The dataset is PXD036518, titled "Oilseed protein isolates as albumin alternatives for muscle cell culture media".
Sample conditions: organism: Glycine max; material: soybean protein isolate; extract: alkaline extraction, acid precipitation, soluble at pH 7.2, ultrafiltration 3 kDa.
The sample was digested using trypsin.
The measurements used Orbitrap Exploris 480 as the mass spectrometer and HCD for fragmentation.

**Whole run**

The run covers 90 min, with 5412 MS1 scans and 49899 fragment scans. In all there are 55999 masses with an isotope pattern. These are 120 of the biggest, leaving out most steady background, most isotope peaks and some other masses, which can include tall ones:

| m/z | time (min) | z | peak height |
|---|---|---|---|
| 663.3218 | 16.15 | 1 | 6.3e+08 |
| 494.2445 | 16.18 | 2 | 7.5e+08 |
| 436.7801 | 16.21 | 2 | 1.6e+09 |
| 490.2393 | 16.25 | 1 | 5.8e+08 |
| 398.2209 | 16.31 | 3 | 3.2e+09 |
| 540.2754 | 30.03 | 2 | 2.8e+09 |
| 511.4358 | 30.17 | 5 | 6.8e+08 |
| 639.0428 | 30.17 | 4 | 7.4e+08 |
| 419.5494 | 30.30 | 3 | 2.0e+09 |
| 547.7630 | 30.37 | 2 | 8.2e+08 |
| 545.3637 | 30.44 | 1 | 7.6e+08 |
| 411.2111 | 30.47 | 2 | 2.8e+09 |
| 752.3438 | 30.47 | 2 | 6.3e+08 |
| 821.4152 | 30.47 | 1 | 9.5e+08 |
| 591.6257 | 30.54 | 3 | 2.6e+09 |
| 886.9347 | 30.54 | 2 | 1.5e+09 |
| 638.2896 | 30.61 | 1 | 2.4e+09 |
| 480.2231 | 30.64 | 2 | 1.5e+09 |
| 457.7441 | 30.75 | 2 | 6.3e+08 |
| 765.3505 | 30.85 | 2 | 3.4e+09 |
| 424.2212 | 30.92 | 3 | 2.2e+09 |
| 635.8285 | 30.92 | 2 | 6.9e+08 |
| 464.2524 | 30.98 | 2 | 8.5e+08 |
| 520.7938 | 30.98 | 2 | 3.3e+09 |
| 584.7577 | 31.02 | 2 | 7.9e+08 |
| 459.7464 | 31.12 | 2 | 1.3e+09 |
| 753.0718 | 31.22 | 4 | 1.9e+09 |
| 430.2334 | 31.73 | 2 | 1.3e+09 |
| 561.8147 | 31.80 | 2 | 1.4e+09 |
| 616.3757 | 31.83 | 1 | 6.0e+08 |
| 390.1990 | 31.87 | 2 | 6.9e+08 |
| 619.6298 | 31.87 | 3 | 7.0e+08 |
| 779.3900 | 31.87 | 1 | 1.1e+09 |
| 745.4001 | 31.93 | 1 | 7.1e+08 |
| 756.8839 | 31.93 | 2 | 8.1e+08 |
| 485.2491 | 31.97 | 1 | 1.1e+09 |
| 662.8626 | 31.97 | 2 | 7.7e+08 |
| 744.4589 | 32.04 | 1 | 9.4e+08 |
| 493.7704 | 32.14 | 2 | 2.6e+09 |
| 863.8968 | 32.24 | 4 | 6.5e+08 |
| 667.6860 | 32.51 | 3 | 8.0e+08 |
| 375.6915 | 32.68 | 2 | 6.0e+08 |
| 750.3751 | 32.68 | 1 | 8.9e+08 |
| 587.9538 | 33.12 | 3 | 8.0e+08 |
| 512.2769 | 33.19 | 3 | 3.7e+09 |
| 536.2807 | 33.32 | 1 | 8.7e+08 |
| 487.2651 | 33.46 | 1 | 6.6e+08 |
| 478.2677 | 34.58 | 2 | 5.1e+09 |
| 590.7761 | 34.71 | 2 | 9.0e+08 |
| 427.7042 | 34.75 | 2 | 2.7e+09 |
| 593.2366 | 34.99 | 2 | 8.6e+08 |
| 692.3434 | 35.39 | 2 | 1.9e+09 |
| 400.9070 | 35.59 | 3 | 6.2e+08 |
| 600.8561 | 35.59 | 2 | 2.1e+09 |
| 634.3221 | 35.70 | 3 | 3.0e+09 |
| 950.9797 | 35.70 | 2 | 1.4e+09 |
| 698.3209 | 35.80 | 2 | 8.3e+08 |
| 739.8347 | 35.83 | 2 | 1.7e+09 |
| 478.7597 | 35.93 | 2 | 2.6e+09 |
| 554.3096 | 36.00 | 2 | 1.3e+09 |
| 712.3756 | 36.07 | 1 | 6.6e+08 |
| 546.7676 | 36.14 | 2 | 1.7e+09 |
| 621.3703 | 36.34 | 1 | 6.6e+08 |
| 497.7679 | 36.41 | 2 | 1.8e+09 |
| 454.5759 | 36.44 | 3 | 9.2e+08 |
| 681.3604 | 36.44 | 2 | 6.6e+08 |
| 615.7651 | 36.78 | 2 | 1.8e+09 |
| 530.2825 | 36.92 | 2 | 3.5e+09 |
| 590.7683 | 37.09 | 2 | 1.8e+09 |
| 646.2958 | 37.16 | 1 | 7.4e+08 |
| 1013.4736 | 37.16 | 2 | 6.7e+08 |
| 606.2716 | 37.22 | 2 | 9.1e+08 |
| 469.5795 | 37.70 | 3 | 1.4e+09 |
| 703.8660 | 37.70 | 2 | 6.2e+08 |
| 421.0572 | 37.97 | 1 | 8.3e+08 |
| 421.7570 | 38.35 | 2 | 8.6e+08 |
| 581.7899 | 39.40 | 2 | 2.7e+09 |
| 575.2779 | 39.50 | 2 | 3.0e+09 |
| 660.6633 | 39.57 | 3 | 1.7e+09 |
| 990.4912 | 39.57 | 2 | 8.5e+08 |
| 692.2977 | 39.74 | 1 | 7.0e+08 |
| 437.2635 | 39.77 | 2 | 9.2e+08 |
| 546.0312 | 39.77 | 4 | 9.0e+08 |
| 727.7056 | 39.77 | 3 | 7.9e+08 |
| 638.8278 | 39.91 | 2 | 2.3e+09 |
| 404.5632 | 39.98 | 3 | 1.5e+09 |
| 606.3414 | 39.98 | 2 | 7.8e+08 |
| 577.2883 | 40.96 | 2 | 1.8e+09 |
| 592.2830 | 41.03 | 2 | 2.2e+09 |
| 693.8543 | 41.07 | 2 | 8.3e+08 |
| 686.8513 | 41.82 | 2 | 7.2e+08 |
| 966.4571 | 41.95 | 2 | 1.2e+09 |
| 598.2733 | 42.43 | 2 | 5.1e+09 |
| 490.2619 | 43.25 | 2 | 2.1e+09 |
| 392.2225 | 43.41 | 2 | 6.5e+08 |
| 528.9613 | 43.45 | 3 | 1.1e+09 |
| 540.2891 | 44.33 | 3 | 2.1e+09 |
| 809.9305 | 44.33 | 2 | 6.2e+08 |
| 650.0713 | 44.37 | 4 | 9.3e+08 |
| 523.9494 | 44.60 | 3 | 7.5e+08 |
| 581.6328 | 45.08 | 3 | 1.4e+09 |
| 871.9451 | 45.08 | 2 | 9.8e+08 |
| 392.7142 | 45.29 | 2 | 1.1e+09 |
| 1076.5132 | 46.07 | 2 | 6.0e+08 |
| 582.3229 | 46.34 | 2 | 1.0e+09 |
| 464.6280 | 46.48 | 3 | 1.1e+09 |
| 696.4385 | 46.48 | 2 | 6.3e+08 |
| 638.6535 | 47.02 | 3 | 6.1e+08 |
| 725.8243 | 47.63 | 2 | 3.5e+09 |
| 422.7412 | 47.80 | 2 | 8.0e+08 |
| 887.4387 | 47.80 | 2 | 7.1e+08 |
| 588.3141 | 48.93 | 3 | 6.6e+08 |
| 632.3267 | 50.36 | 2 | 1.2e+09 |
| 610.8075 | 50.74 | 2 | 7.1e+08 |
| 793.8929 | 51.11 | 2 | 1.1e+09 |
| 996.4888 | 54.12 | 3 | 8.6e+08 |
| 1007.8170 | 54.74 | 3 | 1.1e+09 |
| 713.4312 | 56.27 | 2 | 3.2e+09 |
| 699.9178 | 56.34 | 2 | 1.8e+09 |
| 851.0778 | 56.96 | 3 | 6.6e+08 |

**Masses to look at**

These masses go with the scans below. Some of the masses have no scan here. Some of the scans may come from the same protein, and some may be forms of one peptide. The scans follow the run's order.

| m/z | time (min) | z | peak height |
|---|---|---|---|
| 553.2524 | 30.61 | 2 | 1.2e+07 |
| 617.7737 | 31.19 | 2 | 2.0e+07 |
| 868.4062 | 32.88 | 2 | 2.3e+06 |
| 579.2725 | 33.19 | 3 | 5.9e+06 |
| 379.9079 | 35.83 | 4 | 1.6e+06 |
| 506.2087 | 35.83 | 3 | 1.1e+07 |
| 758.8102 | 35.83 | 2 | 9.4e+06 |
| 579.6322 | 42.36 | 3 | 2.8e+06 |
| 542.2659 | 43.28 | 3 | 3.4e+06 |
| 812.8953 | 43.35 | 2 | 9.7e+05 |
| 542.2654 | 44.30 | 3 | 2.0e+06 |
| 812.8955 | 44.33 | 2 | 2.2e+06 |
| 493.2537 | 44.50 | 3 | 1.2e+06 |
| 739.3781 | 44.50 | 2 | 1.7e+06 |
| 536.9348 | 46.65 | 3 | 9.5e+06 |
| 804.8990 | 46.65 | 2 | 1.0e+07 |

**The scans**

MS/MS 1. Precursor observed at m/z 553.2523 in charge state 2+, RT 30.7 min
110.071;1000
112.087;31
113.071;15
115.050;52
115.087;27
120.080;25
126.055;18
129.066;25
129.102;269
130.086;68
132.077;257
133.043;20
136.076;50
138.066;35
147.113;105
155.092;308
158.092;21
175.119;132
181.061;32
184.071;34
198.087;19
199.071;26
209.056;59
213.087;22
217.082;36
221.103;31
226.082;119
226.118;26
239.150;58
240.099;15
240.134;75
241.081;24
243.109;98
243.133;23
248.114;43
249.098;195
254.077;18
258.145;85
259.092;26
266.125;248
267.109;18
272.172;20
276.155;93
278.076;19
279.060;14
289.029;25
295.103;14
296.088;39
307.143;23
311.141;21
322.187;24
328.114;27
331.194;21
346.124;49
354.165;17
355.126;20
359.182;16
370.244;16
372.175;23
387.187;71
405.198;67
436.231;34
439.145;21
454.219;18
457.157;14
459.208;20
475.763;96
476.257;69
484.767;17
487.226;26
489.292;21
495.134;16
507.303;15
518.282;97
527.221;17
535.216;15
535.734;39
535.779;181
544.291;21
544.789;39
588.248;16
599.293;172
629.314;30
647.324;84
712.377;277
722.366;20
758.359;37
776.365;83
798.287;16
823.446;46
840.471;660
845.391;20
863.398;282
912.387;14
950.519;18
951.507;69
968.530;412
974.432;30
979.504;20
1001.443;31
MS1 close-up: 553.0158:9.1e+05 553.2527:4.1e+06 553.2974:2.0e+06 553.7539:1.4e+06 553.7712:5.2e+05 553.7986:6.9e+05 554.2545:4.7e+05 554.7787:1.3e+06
Best hit: NQSEELEEK 99%
Fragment annotation: 147.113 = y1, 276.155 = y2, 405.198 = y3, 518.282 = y4, 647.324 = y5, 776.365 = y6, 863.398 = y7, 243.109 = b2, 129.102 = y1-H2O, 130.086 = y1-NH3, 258.145 = y2-H2O, 387.187 = y3-H2O, 629.314 = y5-H2O, 758.359 = y6-H2O, 845.391 = y7-H2O, 974.432 = y8-NH3, 487.226 = y8-H2O(2+), 226.082 = b2-NH3

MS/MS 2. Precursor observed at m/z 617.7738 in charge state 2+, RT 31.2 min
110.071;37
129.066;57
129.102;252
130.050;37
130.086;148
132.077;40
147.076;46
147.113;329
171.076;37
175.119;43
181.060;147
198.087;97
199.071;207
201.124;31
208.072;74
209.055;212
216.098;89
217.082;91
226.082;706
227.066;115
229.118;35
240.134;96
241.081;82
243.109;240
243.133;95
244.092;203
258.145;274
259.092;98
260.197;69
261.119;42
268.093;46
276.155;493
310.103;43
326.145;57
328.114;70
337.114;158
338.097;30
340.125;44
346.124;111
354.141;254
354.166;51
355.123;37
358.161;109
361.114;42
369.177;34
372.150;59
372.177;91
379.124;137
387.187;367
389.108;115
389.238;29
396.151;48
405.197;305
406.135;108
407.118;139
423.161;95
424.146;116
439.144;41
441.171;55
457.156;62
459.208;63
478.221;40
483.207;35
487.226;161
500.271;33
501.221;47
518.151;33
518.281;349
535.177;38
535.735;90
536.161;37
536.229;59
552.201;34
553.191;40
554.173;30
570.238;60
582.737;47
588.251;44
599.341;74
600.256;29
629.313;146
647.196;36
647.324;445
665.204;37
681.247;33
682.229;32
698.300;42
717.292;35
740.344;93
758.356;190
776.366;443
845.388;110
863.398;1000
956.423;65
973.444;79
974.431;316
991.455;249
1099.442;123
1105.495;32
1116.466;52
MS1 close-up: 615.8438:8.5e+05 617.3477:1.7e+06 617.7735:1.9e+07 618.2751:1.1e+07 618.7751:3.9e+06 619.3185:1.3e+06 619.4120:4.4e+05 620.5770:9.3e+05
Against scan 1, this peptide measures about 129.04 Da heavier. The peaks in common include scan 1's y1, y2, y3, y4, y5, y6 and y7. Moved by the same mass: scan 1's b2 to 372.150 (b3 here).
Best hit: ENQSEELEEK 99%
Fragment annotation: 147.113 = y1, 276.155 = y2, 405.197 = y3, 518.281 = y4, 647.324 = y5, 776.366 = y6, 863.398 = y7, 991.455 = y8, 1105.495 = y9, 244.092 = b2, 372.150 = b3, 129.102 = y1-H2O, 130.086 = y1-NH3, 258.145 = y2-H2O, 387.187 = y3-H2O, 500.271 = y4-H2O, 629.313 = y5-H2O, 758.356 = y6-H2O, 845.388 = y7-H2O, 973.444 = y8-H2O, 974.431 = y8-NH3, 487.226 = y8-H2O(2+), 226.082 = b2-H2O, 227.066 = b2-NH3, 354.141 = b3-H2O, 355.123 = b3-NH3, 441.171 = b4-H2O, 216.098 = a2, 199.071 = int. SE-H2O, 217.082 = int. SE, 241.081 = int. EE-H2O, 243.109 = int. NQ, 243.133 = int. EL, 259.092 = int. EE, 328.114 = int. SEE-H2O, 346.124 = int. SEE, 354.166 = int. EEL-H2O, 372.177 = int. EEL, 459.208 = int. SEEL, 501.221 = int. EELE

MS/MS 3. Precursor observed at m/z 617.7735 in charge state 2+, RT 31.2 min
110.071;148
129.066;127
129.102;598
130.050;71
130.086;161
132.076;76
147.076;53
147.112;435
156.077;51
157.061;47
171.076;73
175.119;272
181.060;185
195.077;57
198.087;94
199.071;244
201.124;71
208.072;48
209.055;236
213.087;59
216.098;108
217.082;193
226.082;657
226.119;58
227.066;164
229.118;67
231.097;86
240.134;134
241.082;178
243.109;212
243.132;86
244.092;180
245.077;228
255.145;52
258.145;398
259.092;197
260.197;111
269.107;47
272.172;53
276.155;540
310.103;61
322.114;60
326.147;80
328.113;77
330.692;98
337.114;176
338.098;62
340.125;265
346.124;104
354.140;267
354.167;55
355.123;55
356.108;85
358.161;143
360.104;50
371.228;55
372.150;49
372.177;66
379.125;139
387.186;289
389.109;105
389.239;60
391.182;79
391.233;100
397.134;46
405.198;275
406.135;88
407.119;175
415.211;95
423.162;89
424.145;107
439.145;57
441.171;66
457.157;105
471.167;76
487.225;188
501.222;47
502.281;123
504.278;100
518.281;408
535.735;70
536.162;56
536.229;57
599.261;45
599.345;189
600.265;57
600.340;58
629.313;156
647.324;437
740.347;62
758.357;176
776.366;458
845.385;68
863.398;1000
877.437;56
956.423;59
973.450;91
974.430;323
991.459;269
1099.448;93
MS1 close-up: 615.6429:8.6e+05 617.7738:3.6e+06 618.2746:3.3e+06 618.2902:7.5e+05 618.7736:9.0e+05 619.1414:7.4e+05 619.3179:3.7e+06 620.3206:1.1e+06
Same precursor as scan 2 and at about the same time. The peaks in common include that scan's y1, y2, y3, y4, y5, y6, y7 and y8.
Best hit: ENQSEELEEK 99%
Fragment annotation: 147.112 = y1, 276.155 = y2, 405.198 = y3, 518.281 = y4, 647.324 = y5, 776.366 = y6, 863.398 = y7, 991.459 = y8, 244.092 = b2, 372.150 = b3, 129.102 = y1-H2O, 130.086 = y1-NH3, 258.145 = y2-H2O, 387.186 = y3-H2O, 629.313 = y5-H2O, 758.357 = y6-H2O, 845.385 = y7-H2O, 973.450 = y8-H2O, 974.430 = y8-NH3, 487.225 = y8-H2O(2+), 226.082 = b2-H2O, 227.066 = b2-NH3, 354.140 = b3-H2O, 355.123 = b3-NH3, 441.171 = b4-H2O, 216.098 = a2, 199.071 = int. SE-H2O, 217.082 = int. SE, 231.097 = int. EE-CO, 241.082 = int. EE-H2O, 243.109 = int. NQ, 243.132 = int. EL, 259.092 = int. EE, 328.113 = int. SEE-H2O, 346.124 = int. SEE, 354.167 = int. EEL-H2O, 372.177 = int. EEL, 501.222 = int. EELE

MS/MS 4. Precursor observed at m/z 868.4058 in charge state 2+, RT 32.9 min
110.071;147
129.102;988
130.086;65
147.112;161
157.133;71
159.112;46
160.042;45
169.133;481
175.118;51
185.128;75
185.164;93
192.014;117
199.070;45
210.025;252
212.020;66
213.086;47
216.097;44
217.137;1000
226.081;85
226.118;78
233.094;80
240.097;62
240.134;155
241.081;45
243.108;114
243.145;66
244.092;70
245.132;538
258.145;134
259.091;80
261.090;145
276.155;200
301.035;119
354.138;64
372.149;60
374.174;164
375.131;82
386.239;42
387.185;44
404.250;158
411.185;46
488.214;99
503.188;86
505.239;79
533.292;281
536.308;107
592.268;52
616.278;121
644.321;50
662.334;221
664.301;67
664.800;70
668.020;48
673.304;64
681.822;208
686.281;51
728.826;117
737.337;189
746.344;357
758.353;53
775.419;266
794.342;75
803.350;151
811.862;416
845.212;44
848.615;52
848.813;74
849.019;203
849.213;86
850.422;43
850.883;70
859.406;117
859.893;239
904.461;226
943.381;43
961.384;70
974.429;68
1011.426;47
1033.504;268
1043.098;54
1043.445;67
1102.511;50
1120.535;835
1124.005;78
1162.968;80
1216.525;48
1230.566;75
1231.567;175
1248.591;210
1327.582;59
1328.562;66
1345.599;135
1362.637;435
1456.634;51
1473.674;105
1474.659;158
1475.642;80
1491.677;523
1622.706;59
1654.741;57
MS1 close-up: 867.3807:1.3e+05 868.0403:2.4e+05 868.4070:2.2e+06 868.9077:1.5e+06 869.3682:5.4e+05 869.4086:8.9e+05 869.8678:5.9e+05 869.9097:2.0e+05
Best hit: IMENQSEELEEKQ[Deamidated]K 99%
Fragment annotation: 147.112 = y1, 276.155 = y2, 404.250 = y3, 533.292 = y4, 662.334 = y5, 775.419 = y6, 904.461 = y7, 1033.504 = y8, 1120.535 = y9, 1248.591 = y10, 1362.637 = y11, 681.822 = y11(2+), 1491.677 = y12, 746.344 = y12(2+), 1622.706 = y13, 811.862 = y13(2+), 245.132 = b2, 374.174 = b3, 488.214 = b4, 616.278 = b5, 961.384 = b8, 129.102 = y1-H2O, 130.086 = y1-NH3, 258.145 = y2-H2O, 386.239 = y3-H2O, 644.321 = y5-H2O, 1231.567 = y10-NH3, 1345.599 = y11-NH3, 673.304 = y11-NH3(2+), 1473.674 = y12-H2O, 1474.659 = y12-NH3, 737.337 = y12-H2O(2+), 803.350 = y13-NH3(2+), 686.281 = b6-NH3, 943.381 = b8-H2O, 217.137 = a2, 859.406 = precursor-H2O(2+), 859.893 = precursor-NH3(2+), 216.097 = int. QS, 226.081 = int. EN-H2O, 233.094 = int. ME-CO, 241.081 = int. EE-H2O, 243.108 = int. NQ, 244.092 = int. EN, 259.091 = int. EE, 261.090 = int. ME, 354.138 = int. ENQ-H2O, 372.149 = int. ENQ, 375.131 = int. MEN, 387.185 = int. EEK, 503.188 = int. MENQ

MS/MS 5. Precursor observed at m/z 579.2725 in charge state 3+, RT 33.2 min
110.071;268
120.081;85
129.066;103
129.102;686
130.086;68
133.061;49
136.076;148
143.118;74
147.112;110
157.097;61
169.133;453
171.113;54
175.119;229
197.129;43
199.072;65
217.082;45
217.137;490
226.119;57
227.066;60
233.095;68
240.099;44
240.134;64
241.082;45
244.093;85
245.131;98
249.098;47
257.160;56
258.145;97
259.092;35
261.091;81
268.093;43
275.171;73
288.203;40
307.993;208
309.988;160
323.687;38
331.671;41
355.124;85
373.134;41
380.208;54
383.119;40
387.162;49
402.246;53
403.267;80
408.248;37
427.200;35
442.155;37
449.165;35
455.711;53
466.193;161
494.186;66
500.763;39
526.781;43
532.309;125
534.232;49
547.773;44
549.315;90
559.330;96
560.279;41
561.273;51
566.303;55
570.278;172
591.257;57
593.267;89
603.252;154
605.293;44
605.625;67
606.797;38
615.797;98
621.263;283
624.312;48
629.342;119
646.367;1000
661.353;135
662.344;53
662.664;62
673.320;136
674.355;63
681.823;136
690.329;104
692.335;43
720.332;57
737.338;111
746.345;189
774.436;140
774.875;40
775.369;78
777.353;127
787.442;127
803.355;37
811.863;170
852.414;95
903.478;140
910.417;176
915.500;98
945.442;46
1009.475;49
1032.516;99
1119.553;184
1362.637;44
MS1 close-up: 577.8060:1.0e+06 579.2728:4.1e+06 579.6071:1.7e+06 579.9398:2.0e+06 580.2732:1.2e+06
The same neutral mass as scan 4, at another charge and at about the same time. A modification may sit on another residue here, which would move the fragments between the two sites. Shared peaks include that scan's b2, y1, y11, y11(2+), y12(2+) and y13(2+).
Best hit: IMEN[Deamidated]QSEELEEKQK 90%; else IMENQ[Deamidated]SEELEEKQK 5%
Same sequence; the site is what is uncertain.
Fragment annotation, assuming the first: 147.112 = y1, 275.171 = y2, 403.267 = y3, 532.309 = y4, 661.353 = y5, 774.436 = y6, 903.478 = y7, 1032.516 = y8, 1119.553 = y9, 560.279 = y9(2+), 624.312 = y10(2+), 1362.637 = y11, 681.823 = y11(2+), 746.345 = y12(2+), 811.863 = y13(2+), 245.131 = b2, 129.102 = y1-H2O, 130.086 = y1-NH3, 257.160 = y2-H2O, 258.145 = y2-NH3, 615.797 = y10-NH3(2+), 737.338 = y12-H2O(2+), 803.355 = y13-NH3(2+), 217.137 = a2, 355.124 = int. EN[Deamidated]Q-H2O, 373.134 = int. EN[Deamidated]Q

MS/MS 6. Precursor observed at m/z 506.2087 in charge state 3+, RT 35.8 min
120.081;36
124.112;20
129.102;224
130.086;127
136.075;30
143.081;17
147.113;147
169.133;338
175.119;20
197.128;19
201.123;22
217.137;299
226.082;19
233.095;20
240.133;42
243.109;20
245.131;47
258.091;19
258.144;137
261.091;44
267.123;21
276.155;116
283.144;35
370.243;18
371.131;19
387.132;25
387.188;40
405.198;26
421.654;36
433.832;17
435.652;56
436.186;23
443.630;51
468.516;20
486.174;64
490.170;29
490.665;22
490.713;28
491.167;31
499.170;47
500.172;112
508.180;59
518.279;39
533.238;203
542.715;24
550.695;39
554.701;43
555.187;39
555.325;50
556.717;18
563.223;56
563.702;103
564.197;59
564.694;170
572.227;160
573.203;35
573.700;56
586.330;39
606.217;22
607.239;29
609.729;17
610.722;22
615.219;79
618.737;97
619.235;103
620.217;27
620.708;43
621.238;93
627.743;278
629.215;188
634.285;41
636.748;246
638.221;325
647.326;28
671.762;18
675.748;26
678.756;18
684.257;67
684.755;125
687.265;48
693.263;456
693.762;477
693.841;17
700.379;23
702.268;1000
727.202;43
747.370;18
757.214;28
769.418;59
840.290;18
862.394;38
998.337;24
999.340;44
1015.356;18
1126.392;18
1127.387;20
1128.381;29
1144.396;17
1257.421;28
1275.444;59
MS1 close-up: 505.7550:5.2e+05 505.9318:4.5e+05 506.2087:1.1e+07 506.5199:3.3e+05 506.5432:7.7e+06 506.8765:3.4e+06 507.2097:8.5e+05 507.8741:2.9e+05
Relative to scan 2, the neutral mass is about 282.07 Da heavier. The peaks in common include that scan's y1, y2, y3, y4 and y5.
Best hit: IMENQSEELEEK with a calcium ion in place of two protons (+37.947 Da) (unlocalised) 90%
Fragment annotation: 147.113 = y1, 276.155 = y2, 405.198 = y3, 518.279 = y4, 647.326 = y5, 572.227 = y9(2+), 636.748 = y10(2+), 702.268 = y11(2+), 468.516 = y11(3+), 245.131 = b2, 999.340 = b8, 129.102 = y1-H2O, 130.086 = y1-NH3, 258.144 = y2-H2O, 387.188 = y3-H2O, 563.223 = y9-H2O(2+), 627.743 = y10-H2O(2+), 693.263 = y11-H2O(2+), 217.137 = a2, 233.095 = int. ME-CO, 243.109 = int. NQ, 261.091 = int. ME, 693.762 = y11-H2O(2+)+i

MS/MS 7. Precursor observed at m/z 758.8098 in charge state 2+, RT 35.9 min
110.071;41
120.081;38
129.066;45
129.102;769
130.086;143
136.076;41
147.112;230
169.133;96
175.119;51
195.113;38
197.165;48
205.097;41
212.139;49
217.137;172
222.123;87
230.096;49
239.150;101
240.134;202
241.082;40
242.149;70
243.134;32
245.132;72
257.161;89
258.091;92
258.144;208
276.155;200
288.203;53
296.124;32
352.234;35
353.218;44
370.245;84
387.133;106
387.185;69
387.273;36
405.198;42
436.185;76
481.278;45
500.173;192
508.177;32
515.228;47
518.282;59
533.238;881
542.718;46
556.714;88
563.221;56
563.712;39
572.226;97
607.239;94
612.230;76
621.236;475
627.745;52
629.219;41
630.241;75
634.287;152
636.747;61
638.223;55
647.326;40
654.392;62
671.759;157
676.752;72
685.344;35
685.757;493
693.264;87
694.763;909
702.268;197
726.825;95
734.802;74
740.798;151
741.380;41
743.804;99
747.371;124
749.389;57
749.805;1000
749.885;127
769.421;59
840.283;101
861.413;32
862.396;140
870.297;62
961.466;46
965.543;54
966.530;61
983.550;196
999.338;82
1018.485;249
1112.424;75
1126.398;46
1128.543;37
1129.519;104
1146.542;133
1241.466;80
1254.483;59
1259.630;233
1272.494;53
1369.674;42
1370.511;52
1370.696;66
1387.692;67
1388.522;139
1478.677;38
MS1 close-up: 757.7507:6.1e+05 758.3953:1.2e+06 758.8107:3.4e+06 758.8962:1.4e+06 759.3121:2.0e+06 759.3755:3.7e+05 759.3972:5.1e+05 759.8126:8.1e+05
The same neutral mass as scan 6, in a different charge state and at about the same time. Shared peaks include scan 6's y1, y2, y3, y4, y5, y9(2+), y10(2+) and y11(2+).
Best hit: IMENQSEELEEK, carrying a calcium ion in place of two protons (+37.947 Da) at an undetermined site 90%
Fragment annotation: 147.112 = y1, 276.155 = y2, 405.198 = y3, 518.282 = y4, 647.326 = y5, 572.226 = y9(2+), 1272.494 = y10, 636.747 = y10(2+), 702.268 = y11(2+), 245.132 = b2, 870.297 = b7, 999.338 = b8, 1112.424 = b9, 1241.466 = b10, 1370.511 = b11, 129.102 = y1-H2O, 130.086 = y1-NH3, 258.144 = y2-H2O, 387.185 = y3-H2O, 563.221 = y9-H2O(2+), 563.712 = y9-NH3(2+), 1254.483 = y10-H2O, 627.745 = y10-H2O(2+), 693.264 = y11-H2O(2+), 217.137 = a2, 749.805 = precursor-H2O(2+)

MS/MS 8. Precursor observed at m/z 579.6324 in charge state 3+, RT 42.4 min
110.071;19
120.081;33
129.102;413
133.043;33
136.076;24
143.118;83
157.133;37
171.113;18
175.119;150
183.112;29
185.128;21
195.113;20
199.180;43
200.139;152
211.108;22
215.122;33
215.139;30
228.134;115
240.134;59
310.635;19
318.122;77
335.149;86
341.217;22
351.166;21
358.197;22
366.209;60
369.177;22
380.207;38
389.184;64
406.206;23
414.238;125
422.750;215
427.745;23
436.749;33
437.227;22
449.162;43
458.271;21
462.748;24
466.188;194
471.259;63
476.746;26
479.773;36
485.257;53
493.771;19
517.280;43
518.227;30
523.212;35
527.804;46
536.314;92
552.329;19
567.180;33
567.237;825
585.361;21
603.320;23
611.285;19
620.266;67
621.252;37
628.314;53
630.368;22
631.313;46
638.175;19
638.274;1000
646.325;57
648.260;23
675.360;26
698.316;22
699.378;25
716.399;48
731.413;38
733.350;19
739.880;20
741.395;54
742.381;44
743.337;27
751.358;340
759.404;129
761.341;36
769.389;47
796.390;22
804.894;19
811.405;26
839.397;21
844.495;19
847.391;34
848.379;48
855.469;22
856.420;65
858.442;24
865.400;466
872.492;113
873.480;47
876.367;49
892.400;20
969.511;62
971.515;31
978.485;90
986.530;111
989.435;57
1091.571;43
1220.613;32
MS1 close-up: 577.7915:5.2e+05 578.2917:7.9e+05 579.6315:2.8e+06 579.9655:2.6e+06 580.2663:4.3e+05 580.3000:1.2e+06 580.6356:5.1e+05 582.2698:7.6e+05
Best hit: KMEKELINLATMC[Carbamidomethyl]R 99%
Fragment annotation: 175.119 = y1, 335.149 = y2, 466.188 = y3, 567.237 = y4, 638.274 = y5, 751.358 = y6, 865.400 = y7, 978.485 = y8, 1091.571 = y9, 1220.613 = y10, 804.894 = y13(2+), 389.184 = b3, 517.280 = b4, 646.325 = b5, 759.404 = b6, 380.207 = b6(2+), 872.492 = b7, 436.749 = b7(2+), 986.530 = b8, 493.771 = b8(2+), 318.122 = y2-NH3, 449.162 = y3-NH3, 620.266 = y5-H2O, 621.252 = y5-NH3, 310.635 = y5-H2O(2+), 733.350 = y6-H2O, 847.391 = y7-H2O, 848.379 = y7-NH3, 796.390 = y13-NH3(2+), 628.314 = b5-H2O, 741.395 = b6-H2O, 742.381 = b6-NH3, 855.469 = b7-NH3, 427.745 = b7-H2O(2+), 969.511 = b8-NH3, 485.257 = b8-NH3(2+), 731.413 = a6, 844.495 = a7, 157.133 = int. LA-CO, 185.128 = int. LA, 200.139 = int. IN-CO, 228.134 = int. IN, 341.217 = int. LIN, 518.227 = int. MEKE, 133.043 = imm(C(cam))

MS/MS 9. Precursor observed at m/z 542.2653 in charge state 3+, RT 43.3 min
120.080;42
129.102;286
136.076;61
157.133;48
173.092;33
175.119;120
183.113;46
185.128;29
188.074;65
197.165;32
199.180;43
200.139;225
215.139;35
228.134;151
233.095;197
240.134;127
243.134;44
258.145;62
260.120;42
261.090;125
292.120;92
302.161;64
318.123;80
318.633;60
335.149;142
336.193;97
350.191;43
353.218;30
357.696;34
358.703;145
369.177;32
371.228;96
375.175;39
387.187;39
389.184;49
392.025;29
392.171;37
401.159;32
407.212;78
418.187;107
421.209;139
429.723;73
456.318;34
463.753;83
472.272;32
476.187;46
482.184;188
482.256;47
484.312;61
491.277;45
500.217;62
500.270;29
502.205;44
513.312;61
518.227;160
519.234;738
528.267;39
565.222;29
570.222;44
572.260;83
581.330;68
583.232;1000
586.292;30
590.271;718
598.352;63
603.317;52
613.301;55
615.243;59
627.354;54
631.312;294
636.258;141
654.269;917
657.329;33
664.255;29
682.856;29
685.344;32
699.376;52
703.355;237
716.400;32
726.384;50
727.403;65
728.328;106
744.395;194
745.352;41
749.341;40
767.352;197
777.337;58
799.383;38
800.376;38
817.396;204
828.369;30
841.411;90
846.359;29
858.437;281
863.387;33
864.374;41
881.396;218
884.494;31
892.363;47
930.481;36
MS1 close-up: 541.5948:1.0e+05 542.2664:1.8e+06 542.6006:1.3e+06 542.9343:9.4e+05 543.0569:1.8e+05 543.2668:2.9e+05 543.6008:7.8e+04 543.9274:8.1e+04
Best hit: MEKELINLATM[Oxidation]C[Carbamidomethyl]R 99%
Fragment annotation: 175.119 = y1, 335.149 = y2, 482.184 = y3, 583.232 = y4, 292.120 = y4(2+), 654.269 = y5, 767.352 = y6, 881.396 = y7, 682.856 = y11(2+), 261.090 = b2, 389.184 = b3, 518.227 = b4, 631.312 = b5, 744.395 = b6, 858.437 = b7, 429.723 = b7(2+), 318.123 = y2-NH3, 418.187 = y3-CH4SO, 519.234 = y4-CH4SO, 565.222 = y4-H2O, 260.120 = y4-CH4SO(2+), 590.271 = y5-CH4SO, 636.258 = y5-H2O, 318.633 = y5-H2O(2+), 703.355 = y6-CH4SO, 749.341 = y6-H2O, 375.175 = y6-H2O(2+), 817.396 = y7-CH4SO, 863.387 = y7-H2O, 864.374 = y7-NH3, 930.481 = y8-CH4SO, 500.217 = b4-H2O, 613.301 = b5-H2O, 726.384 = b6-H2O, 841.411 = b7-NH3, 421.209 = b7-NH3(2+), 233.095 = a2, 603.317 = a5, 716.400 = a6, 157.133 = int. LA-CO, 173.092 = int. AT, 185.128 = int. LA, 200.139 = int. IN-CO, 215.139 = int. EL-CO, 228.134 = int. IN, 240.134 = int. EK-H2O, 243.134 = int. EL, 258.145 = int. EK, 353.218 = int. KEL-H2O, 369.177 = int. EKE-H2O, 371.228 = int. KEL, 387.187 = int. EKE, 484.312 = int. KELI, 500.270 = int. EKEL

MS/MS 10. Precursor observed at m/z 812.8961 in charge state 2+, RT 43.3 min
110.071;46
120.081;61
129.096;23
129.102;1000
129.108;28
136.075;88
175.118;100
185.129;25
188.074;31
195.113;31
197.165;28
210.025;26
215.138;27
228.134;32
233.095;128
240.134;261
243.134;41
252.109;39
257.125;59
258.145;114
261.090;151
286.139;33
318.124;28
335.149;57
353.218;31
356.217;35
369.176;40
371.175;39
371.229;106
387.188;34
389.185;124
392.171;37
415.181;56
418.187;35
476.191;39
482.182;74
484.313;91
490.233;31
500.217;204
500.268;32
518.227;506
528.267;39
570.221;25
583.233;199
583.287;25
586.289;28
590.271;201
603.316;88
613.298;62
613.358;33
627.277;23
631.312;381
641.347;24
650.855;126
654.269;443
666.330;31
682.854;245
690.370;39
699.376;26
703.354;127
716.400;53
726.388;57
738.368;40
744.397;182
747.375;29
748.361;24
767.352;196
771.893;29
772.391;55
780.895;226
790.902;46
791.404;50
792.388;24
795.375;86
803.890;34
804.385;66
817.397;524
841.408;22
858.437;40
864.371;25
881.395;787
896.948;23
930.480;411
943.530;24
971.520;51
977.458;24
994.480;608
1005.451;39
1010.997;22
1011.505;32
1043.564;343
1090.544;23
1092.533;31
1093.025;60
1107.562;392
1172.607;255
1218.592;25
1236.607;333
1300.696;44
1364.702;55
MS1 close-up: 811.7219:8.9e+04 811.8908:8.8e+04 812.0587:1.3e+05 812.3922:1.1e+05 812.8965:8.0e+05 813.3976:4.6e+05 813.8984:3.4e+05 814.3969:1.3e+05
The same neutral mass as scan 9, in a different charge state and at about the same time. Recurring here: scan 9's y1, y2, y3, y4, y5, y6, y7 and y11(2+).
Best hit: MEKELINLATM[Oxidation]C[Carbamidomethyl]R 99%
Fragment annotation: 175.118 = y1, 335.149 = y2, 482.182 = y3, 583.233 = y4, 654.269 = y5, 767.352 = y6, 881.395 = y7, 994.480 = y8, 1107.562 = y9, 1236.607 = y10, 1364.702 = y11, 682.854 = y11(2+), 747.375 = y12(2+), 261.090 = b2, 389.185 = b3, 518.227 = b4, 631.312 = b5, 744.397 = b6, 858.437 = b7, 971.520 = b8, 318.124 = y2-NH3, 418.187 = y3-CH4SO, 590.271 = y5-CH4SO, 703.354 = y6-CH4SO, 817.397 = y7-CH4SO, 864.371 = y7-NH3, 930.480 = y8-CH4SO, 977.458 = y8-NH3, 1043.564 = y9-CH4SO, 1090.544 = y9-NH3, 1172.607 = y10-CH4SO, 1218.592 = y10-H2O, 1300.696 = y11-CH4SO, 650.855 = y11-CH4SO(2+), 738.368 = y12-H2O(2+), 371.175 = b3-H2O, 500.217 = b4-H2O, 613.298 = b5-H2O, 726.388 = b6-H2O, 841.408 = b7-NH3, 233.095 = a2, 490.233 = a4, 603.316 = a5, 716.400 = a6, 943.530 = a8, 780.895 = precursor-CH4SO(2+), 803.890 = precursor-H2O(2+), 804.385 = precursor-NH3(2+), 185.129 = int. LA, 215.138 = int. EL-CO, 228.134 = int. IN, 240.134 = int. EK-H2O, 243.134 = int. EL, 258.145 = int. EK, 353.218 = int. KEL-H2O, 356.217 = int. ELI, 369.176 = int. EKE-H2O, 371.229 = int. KEL, 387.188 = int. EKE, 484.313 = int. KELI, 500.268 = int. EKEL

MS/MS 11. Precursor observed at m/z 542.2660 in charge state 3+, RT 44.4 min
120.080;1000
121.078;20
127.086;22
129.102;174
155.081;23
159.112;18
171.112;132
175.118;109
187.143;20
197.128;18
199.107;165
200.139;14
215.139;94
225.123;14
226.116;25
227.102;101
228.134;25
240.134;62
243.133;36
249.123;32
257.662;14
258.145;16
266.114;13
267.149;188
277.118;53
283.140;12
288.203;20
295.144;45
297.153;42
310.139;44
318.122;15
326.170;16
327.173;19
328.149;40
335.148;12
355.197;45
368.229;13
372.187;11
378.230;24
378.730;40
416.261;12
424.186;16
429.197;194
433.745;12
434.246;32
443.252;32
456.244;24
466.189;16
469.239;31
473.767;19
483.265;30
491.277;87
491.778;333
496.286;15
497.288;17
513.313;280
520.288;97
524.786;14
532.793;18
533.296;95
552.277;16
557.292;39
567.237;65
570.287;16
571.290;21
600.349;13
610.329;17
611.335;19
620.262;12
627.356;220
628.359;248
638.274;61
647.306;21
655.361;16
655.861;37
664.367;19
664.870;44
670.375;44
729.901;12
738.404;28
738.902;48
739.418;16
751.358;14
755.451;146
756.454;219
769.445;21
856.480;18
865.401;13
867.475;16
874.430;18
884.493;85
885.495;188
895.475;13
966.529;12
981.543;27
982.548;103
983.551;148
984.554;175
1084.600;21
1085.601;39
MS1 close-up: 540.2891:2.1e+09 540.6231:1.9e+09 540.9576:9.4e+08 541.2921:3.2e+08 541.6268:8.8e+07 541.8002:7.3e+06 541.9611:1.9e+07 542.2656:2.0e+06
Compared with scan 8, the neutral mass is about 112.10 Da lighter. Shared peaks include that scan's y1, y2, y3, y4, y5, y6 and y7. Shifted by that mass: scan 8's b6 to 647.306 (b5 here), b8 to 874.430 (b7 here).
Best hit: M[Oxidation]EKELINLATMC[Carbamidomethyl]R 90%
Fragment annotation: 175.118 = y1, 335.148 = y2, 466.189 = y3, 567.237 = y4, 638.274 = y5, 751.358 = y6, 865.401 = y7, 647.306 = b5, 874.430 = b7, 318.122 = y2-NH3, 620.262 = y5-H2O, 372.187 = b6-NH3(2+)

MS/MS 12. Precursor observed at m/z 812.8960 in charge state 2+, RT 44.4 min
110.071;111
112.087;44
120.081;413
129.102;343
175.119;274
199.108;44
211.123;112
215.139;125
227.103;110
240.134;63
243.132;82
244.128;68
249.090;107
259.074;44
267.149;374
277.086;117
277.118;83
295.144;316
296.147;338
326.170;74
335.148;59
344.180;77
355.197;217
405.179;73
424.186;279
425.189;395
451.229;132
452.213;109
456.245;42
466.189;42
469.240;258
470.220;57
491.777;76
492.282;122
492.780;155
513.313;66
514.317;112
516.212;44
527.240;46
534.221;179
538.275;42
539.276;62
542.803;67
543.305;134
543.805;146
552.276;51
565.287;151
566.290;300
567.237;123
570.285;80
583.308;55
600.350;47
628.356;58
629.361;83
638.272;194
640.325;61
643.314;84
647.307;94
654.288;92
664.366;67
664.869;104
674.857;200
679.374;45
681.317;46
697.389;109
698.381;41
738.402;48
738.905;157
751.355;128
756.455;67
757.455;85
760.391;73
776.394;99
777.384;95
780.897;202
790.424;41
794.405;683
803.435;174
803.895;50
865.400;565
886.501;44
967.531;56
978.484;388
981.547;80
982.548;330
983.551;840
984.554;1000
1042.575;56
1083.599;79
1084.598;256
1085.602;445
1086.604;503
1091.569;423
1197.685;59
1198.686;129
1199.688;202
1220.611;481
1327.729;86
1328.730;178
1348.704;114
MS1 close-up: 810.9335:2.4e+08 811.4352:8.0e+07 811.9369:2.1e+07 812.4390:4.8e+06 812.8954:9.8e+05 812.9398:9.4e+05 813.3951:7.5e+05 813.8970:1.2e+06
Same neutral mass as scan 11, in a different charge state and at about the same time. Recurring here: scan 11's b5, y1, y2, y3, y4, y5, y6 and y7.
Best hit: M[Oxidation]EKELINLATMC[Carbamidomethyl]R 99%
Fragment annotation: 175.119 = y1, 335.148 = y2, 466.189 = y3, 567.237 = y4, 638.272 = y5, 751.355 = y6, 865.400 = y7, 978.484 = y8, 1091.569 = y9, 1220.611 = y10, 1348.704 = y11, 674.857 = y11(2+), 277.086 = b2, 405.179 = b3, 534.221 = b4, 647.307 = b5, 760.391 = b6, 259.074 = b2-H2O, 516.212 = b4-H2O, 583.308 = b5-CH4SO, 249.090 = a2, 780.897 = precursor-CH4SO(2+), 803.895 = precursor-H2O(2+), 112.087 = imm(R-NH3)

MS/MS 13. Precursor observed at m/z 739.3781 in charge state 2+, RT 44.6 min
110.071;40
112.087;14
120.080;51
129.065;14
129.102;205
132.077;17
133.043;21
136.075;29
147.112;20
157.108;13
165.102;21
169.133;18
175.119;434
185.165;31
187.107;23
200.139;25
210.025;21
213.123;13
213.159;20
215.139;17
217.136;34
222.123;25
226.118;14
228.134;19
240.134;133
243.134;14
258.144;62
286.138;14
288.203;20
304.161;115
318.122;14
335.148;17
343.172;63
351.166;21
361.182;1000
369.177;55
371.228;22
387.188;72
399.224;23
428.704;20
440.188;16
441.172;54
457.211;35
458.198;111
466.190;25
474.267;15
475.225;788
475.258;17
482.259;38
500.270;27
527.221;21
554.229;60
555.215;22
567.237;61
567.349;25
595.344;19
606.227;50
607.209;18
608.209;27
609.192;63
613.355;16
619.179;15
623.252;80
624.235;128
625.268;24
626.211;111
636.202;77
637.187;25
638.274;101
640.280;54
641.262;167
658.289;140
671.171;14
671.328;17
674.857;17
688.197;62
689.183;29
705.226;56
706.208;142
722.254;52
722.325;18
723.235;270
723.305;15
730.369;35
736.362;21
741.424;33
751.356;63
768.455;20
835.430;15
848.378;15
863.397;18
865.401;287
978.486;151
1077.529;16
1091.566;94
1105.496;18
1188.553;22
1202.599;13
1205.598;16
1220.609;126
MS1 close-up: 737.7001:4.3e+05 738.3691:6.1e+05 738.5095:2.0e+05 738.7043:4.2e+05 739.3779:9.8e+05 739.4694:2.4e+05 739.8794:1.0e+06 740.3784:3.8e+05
Compared with scan 8, the neutral mass is about 259.13 Da lighter. The peaks in common include scan 8's y3, y4, y5, y6, y7, y8, y9 and y10. Shifted by that mass: scan 8's b4 to 258.144 (b2 here), b5 to 387.188 (b3 here), b6 to 500.270 (b4 here), b7 to 613.355 (b5 here).
Best hit: EKELINLATMC[Carbamidomethyl]R 99%
Fragment annotation: 175.119 = y1, 335.148 = y2, 466.190 = y3, 567.237 = y4, 638.274 = y5, 751.356 = y6, 865.401 = y7, 978.486 = y8, 1091.566 = y9, 1220.609 = y10, 674.857 = y11(2+), 258.144 = b2, 387.188 = b3, 500.270 = b4, 613.355 = b5, 157.108 = y1-H2O, 318.122 = y2-NH3, 848.378 = y7-NH3, 1202.599 = y10-H2O, 240.134 = b2-H2O, 369.177 = b3-H2O, 482.259 = b4-H2O, 595.344 = b5-H2O, 730.369 = precursor-H2O(2+), 371.228 = int. KEL, 112.087 = imm(R-NH3), 133.043 = imm(C(cam))

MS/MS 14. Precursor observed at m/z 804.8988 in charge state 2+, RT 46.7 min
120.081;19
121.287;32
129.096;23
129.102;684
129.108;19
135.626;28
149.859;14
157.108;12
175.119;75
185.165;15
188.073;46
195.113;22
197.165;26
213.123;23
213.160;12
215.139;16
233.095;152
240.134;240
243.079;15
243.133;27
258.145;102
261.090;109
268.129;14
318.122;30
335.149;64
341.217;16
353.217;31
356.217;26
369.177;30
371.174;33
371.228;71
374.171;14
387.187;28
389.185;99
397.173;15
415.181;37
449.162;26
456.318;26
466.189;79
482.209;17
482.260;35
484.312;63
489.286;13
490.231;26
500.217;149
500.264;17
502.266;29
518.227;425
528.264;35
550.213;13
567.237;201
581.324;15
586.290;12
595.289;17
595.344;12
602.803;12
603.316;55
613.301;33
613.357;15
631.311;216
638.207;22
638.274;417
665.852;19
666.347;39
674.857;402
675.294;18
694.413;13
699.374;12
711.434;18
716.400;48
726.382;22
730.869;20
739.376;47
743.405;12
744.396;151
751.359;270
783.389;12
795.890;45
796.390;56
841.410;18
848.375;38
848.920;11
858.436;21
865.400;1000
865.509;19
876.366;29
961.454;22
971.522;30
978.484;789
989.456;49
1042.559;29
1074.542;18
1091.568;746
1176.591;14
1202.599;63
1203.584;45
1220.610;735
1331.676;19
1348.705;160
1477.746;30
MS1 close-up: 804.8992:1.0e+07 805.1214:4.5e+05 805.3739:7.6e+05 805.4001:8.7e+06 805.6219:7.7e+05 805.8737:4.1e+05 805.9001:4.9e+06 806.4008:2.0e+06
Against scan 9, this peptide measures about 15.99 Da lighter. The peaks in common include scan 9's b2, b3, b4, b5, b6, b7, y1 and y2. Shifted by that mass: that scan's y3 to 466.189, y4 to 567.237, y5 to 638.274, y6 to 751.359, y7 to 865.400.
Best hit: MEKELINLATMC[Carbamidomethyl]R 99%
Fragment annotation: 175.119 = y1, 335.149 = y2, 466.189 = y3, 567.237 = y4, 638.274 = y5, 751.359 = y6, 865.400 = y7, 978.484 = y8, 1091.568 = y9, 1220.610 = y10, 1348.705 = y11, 674.857 = y11(2+), 1477.746 = y12, 739.376 = y12(2+), 261.090 = b2, 389.185 = b3, 518.227 = b4, 631.311 = b5, 744.396 = b6, 858.436 = b7, 971.522 = b8, 1042.559 = b9, 157.108 = y1-H2O, 318.122 = y2-NH3, 449.162 = y3-NH3, 550.213 = y4-NH3, 848.375 = y7-NH3, 961.454 = y8-NH3, 1074.542 = y9-NH3, 1202.599 = y10-H2O, 1203.584 = y10-NH3, 1331.676 = y11-NH3, 665.852 = y11-H2O(2+), 666.347 = y11-NH3(2+), 730.869 = y12-NH3(2+), 243.079 = b2-H2O, 371.174 = b3-H2O, 500.217 = b4-H2O, 613.301 = b5-H2O, 726.382 = b6-H2O, 841.410 = b7-NH3, 233.095 = a2, 490.231 = a4, 603.316 = a5, 716.400 = a6, 795.890 = precursor-H2O(2+), 796.390 = precursor-NH3(2+), 215.139 = int. EL-CO, 240.134 = int. EK-H2O, 243.133 = int. EL, 258.145 = int. EK, 341.217 = int. LIN, 353.217 = int. KEL-H2O, 356.217 = int. ELI, 369.177 = int. EKE-H2O, 371.228 = int. KEL, 387.187 = int. EKE, 484.312 = int. KELI

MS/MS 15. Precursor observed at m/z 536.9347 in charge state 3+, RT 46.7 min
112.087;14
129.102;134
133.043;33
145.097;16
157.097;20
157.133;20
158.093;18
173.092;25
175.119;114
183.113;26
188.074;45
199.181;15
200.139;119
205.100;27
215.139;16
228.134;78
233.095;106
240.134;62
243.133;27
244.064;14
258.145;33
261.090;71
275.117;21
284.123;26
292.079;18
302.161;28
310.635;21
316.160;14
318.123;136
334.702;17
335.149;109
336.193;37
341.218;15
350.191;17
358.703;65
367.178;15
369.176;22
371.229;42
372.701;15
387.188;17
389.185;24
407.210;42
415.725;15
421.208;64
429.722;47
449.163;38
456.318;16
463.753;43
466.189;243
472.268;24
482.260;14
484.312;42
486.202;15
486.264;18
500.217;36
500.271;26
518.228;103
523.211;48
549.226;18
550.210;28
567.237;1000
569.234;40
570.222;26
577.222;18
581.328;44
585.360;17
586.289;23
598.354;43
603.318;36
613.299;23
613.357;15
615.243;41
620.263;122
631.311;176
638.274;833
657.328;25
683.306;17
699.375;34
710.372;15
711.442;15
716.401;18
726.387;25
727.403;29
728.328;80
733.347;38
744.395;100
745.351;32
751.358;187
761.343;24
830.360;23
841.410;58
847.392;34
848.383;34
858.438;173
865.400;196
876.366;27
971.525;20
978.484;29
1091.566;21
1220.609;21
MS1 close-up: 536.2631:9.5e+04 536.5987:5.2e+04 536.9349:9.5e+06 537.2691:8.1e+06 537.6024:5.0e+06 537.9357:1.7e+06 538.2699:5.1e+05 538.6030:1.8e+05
The same neutral mass as scan 14, in a different charge state and at about the same time. The peaks in common include scan 14's y3, y4, y5, y6, y7, y8, y9 and y10.
Best hit: MEKELINLATMC[Carbamidomethyl]R 99%
Fragment annotation: 175.119 = y1, 335.149 = y2, 466.189 = y3, 567.237 = y4, 284.123 = y4(2+), 638.274 = y5, 751.358 = y6, 865.400 = y7, 978.484 = y8, 1091.566 = y9, 1220.609 = y10, 261.090 = b2, 389.185 = b3, 518.228 = b4, 631.311 = b5, 316.160 = b5(2+), 744.395 = b6, 372.701 = b6(2+), 858.438 = b7, 429.722 = b7(2+), 971.525 = b8, 486.264 = b8(2+), 158.093 = y1-NH3, 318.123 = y2-NH3, 449.163 = y3-NH3, 549.226 = y4-H2O, 550.210 = y4-NH3, 275.117 = y4-H2O(2+), 620.263 = y5-H2O, 310.635 = y5-H2O(2+), 733.347 = y6-H2O, 367.178 = y6-H2O(2+), 847.392 = y7-H2O, 500.217 = b4-H2O, 613.299 = b5-H2O, 726.387 = b6-H2O, 841.410 = b7-NH3, 421.208 = b7-NH3(2+), 233.095 = a2, 603.318 = a5, 716.401 = a6, 145.097 = int. AT-CO, 173.092 = int. AT, 200.139 = int. IN-CO, 215.139 = int. EL-CO, 228.134 = int. IN, 240.134 = int. EK-H2O, 243.133 = int. EL, 258.145 = int. EK, 292.079 = int. MC[Carbamidomethyl], 341.218 = int. LIN, 369.176 = int. EKE-H2O, 371.229 = int. KEL, 387.188 = int. EKE, 484.312 = int. KELI, 500.271 = int. EKEL, 112.087 = imm(R-NH3), 133.043 = imm(C(cam))

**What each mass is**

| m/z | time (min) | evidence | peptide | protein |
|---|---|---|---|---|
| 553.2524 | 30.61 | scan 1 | NQSEELEEK | 2S seed storage albumin protein (P19594) |
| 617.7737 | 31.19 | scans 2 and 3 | ENQSEELEEK | 2S seed storage albumin protein (P19594) |
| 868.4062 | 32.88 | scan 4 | IMENQSEELEEKQ[Deamidated]K | 2S seed storage albumin protein (P19594) |
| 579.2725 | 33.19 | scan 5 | IMEN[Deamidated]QSEELEEKQK (site uncertain) | 2S seed storage albumin protein (P19594) |
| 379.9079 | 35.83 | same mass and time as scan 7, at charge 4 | IMENQSEELEEK with a calcium ion in place of two protons (+37.947 Da) (unlocalised) | 2S seed storage albumin protein (P19594) |
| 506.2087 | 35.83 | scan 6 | IMENQSEELEEK and a calcium ion in place of two protons (+37.947 Da), position not fixed by the fragments | 2S seed storage albumin protein (P19594) |
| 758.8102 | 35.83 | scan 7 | IMENQSEELEEK with a calcium ion in place of two protons (+37.947 Da); the site is not settled | 2S seed storage albumin protein (P19594) |
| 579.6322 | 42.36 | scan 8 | KMEKELINLATMC[Carbamidomethyl]R | 2S seed storage albumin protein (P19594) |
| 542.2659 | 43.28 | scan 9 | MEKELINLATM[Oxidation]C[Carbamidomethyl]R | 2S seed storage albumin protein (P19594) |
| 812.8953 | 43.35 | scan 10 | MEKELINLATM[Oxidation]C[Carbamidomethyl]R | 2S seed storage albumin protein (P19594) |
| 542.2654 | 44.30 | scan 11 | M[Oxidation]EKELINLATMC[Carbamidomethyl]R | 2S seed storage albumin protein (P19594) |
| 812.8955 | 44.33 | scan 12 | M[Oxidation]EKELINLATMC[Carbamidomethyl]R | 2S seed storage albumin protein (P19594) |
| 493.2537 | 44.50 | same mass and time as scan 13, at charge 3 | EKELINLATMC[Carbamidomethyl]R | 2S seed storage albumin protein (P19594) |
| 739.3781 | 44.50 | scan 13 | EKELINLATMC[Carbamidomethyl]R | 2S seed storage albumin protein (P19594) |
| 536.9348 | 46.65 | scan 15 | MEKELINLATMC[Carbamidomethyl]R | 2S seed storage albumin protein (P19594) |
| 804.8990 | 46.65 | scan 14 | MEKELINLATMC[Carbamidomethyl]R | 2S seed storage albumin protein (P19594) |

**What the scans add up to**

- Scans 1, 2, 3, 4, 5, 6, 7, 8, 9, 10, 11, 12, 13, 14 and 15: 7 peptides of 2S seed storage albumin protein (P19594). These scans cover residues 117-130 and 132-145 of its 158 residues.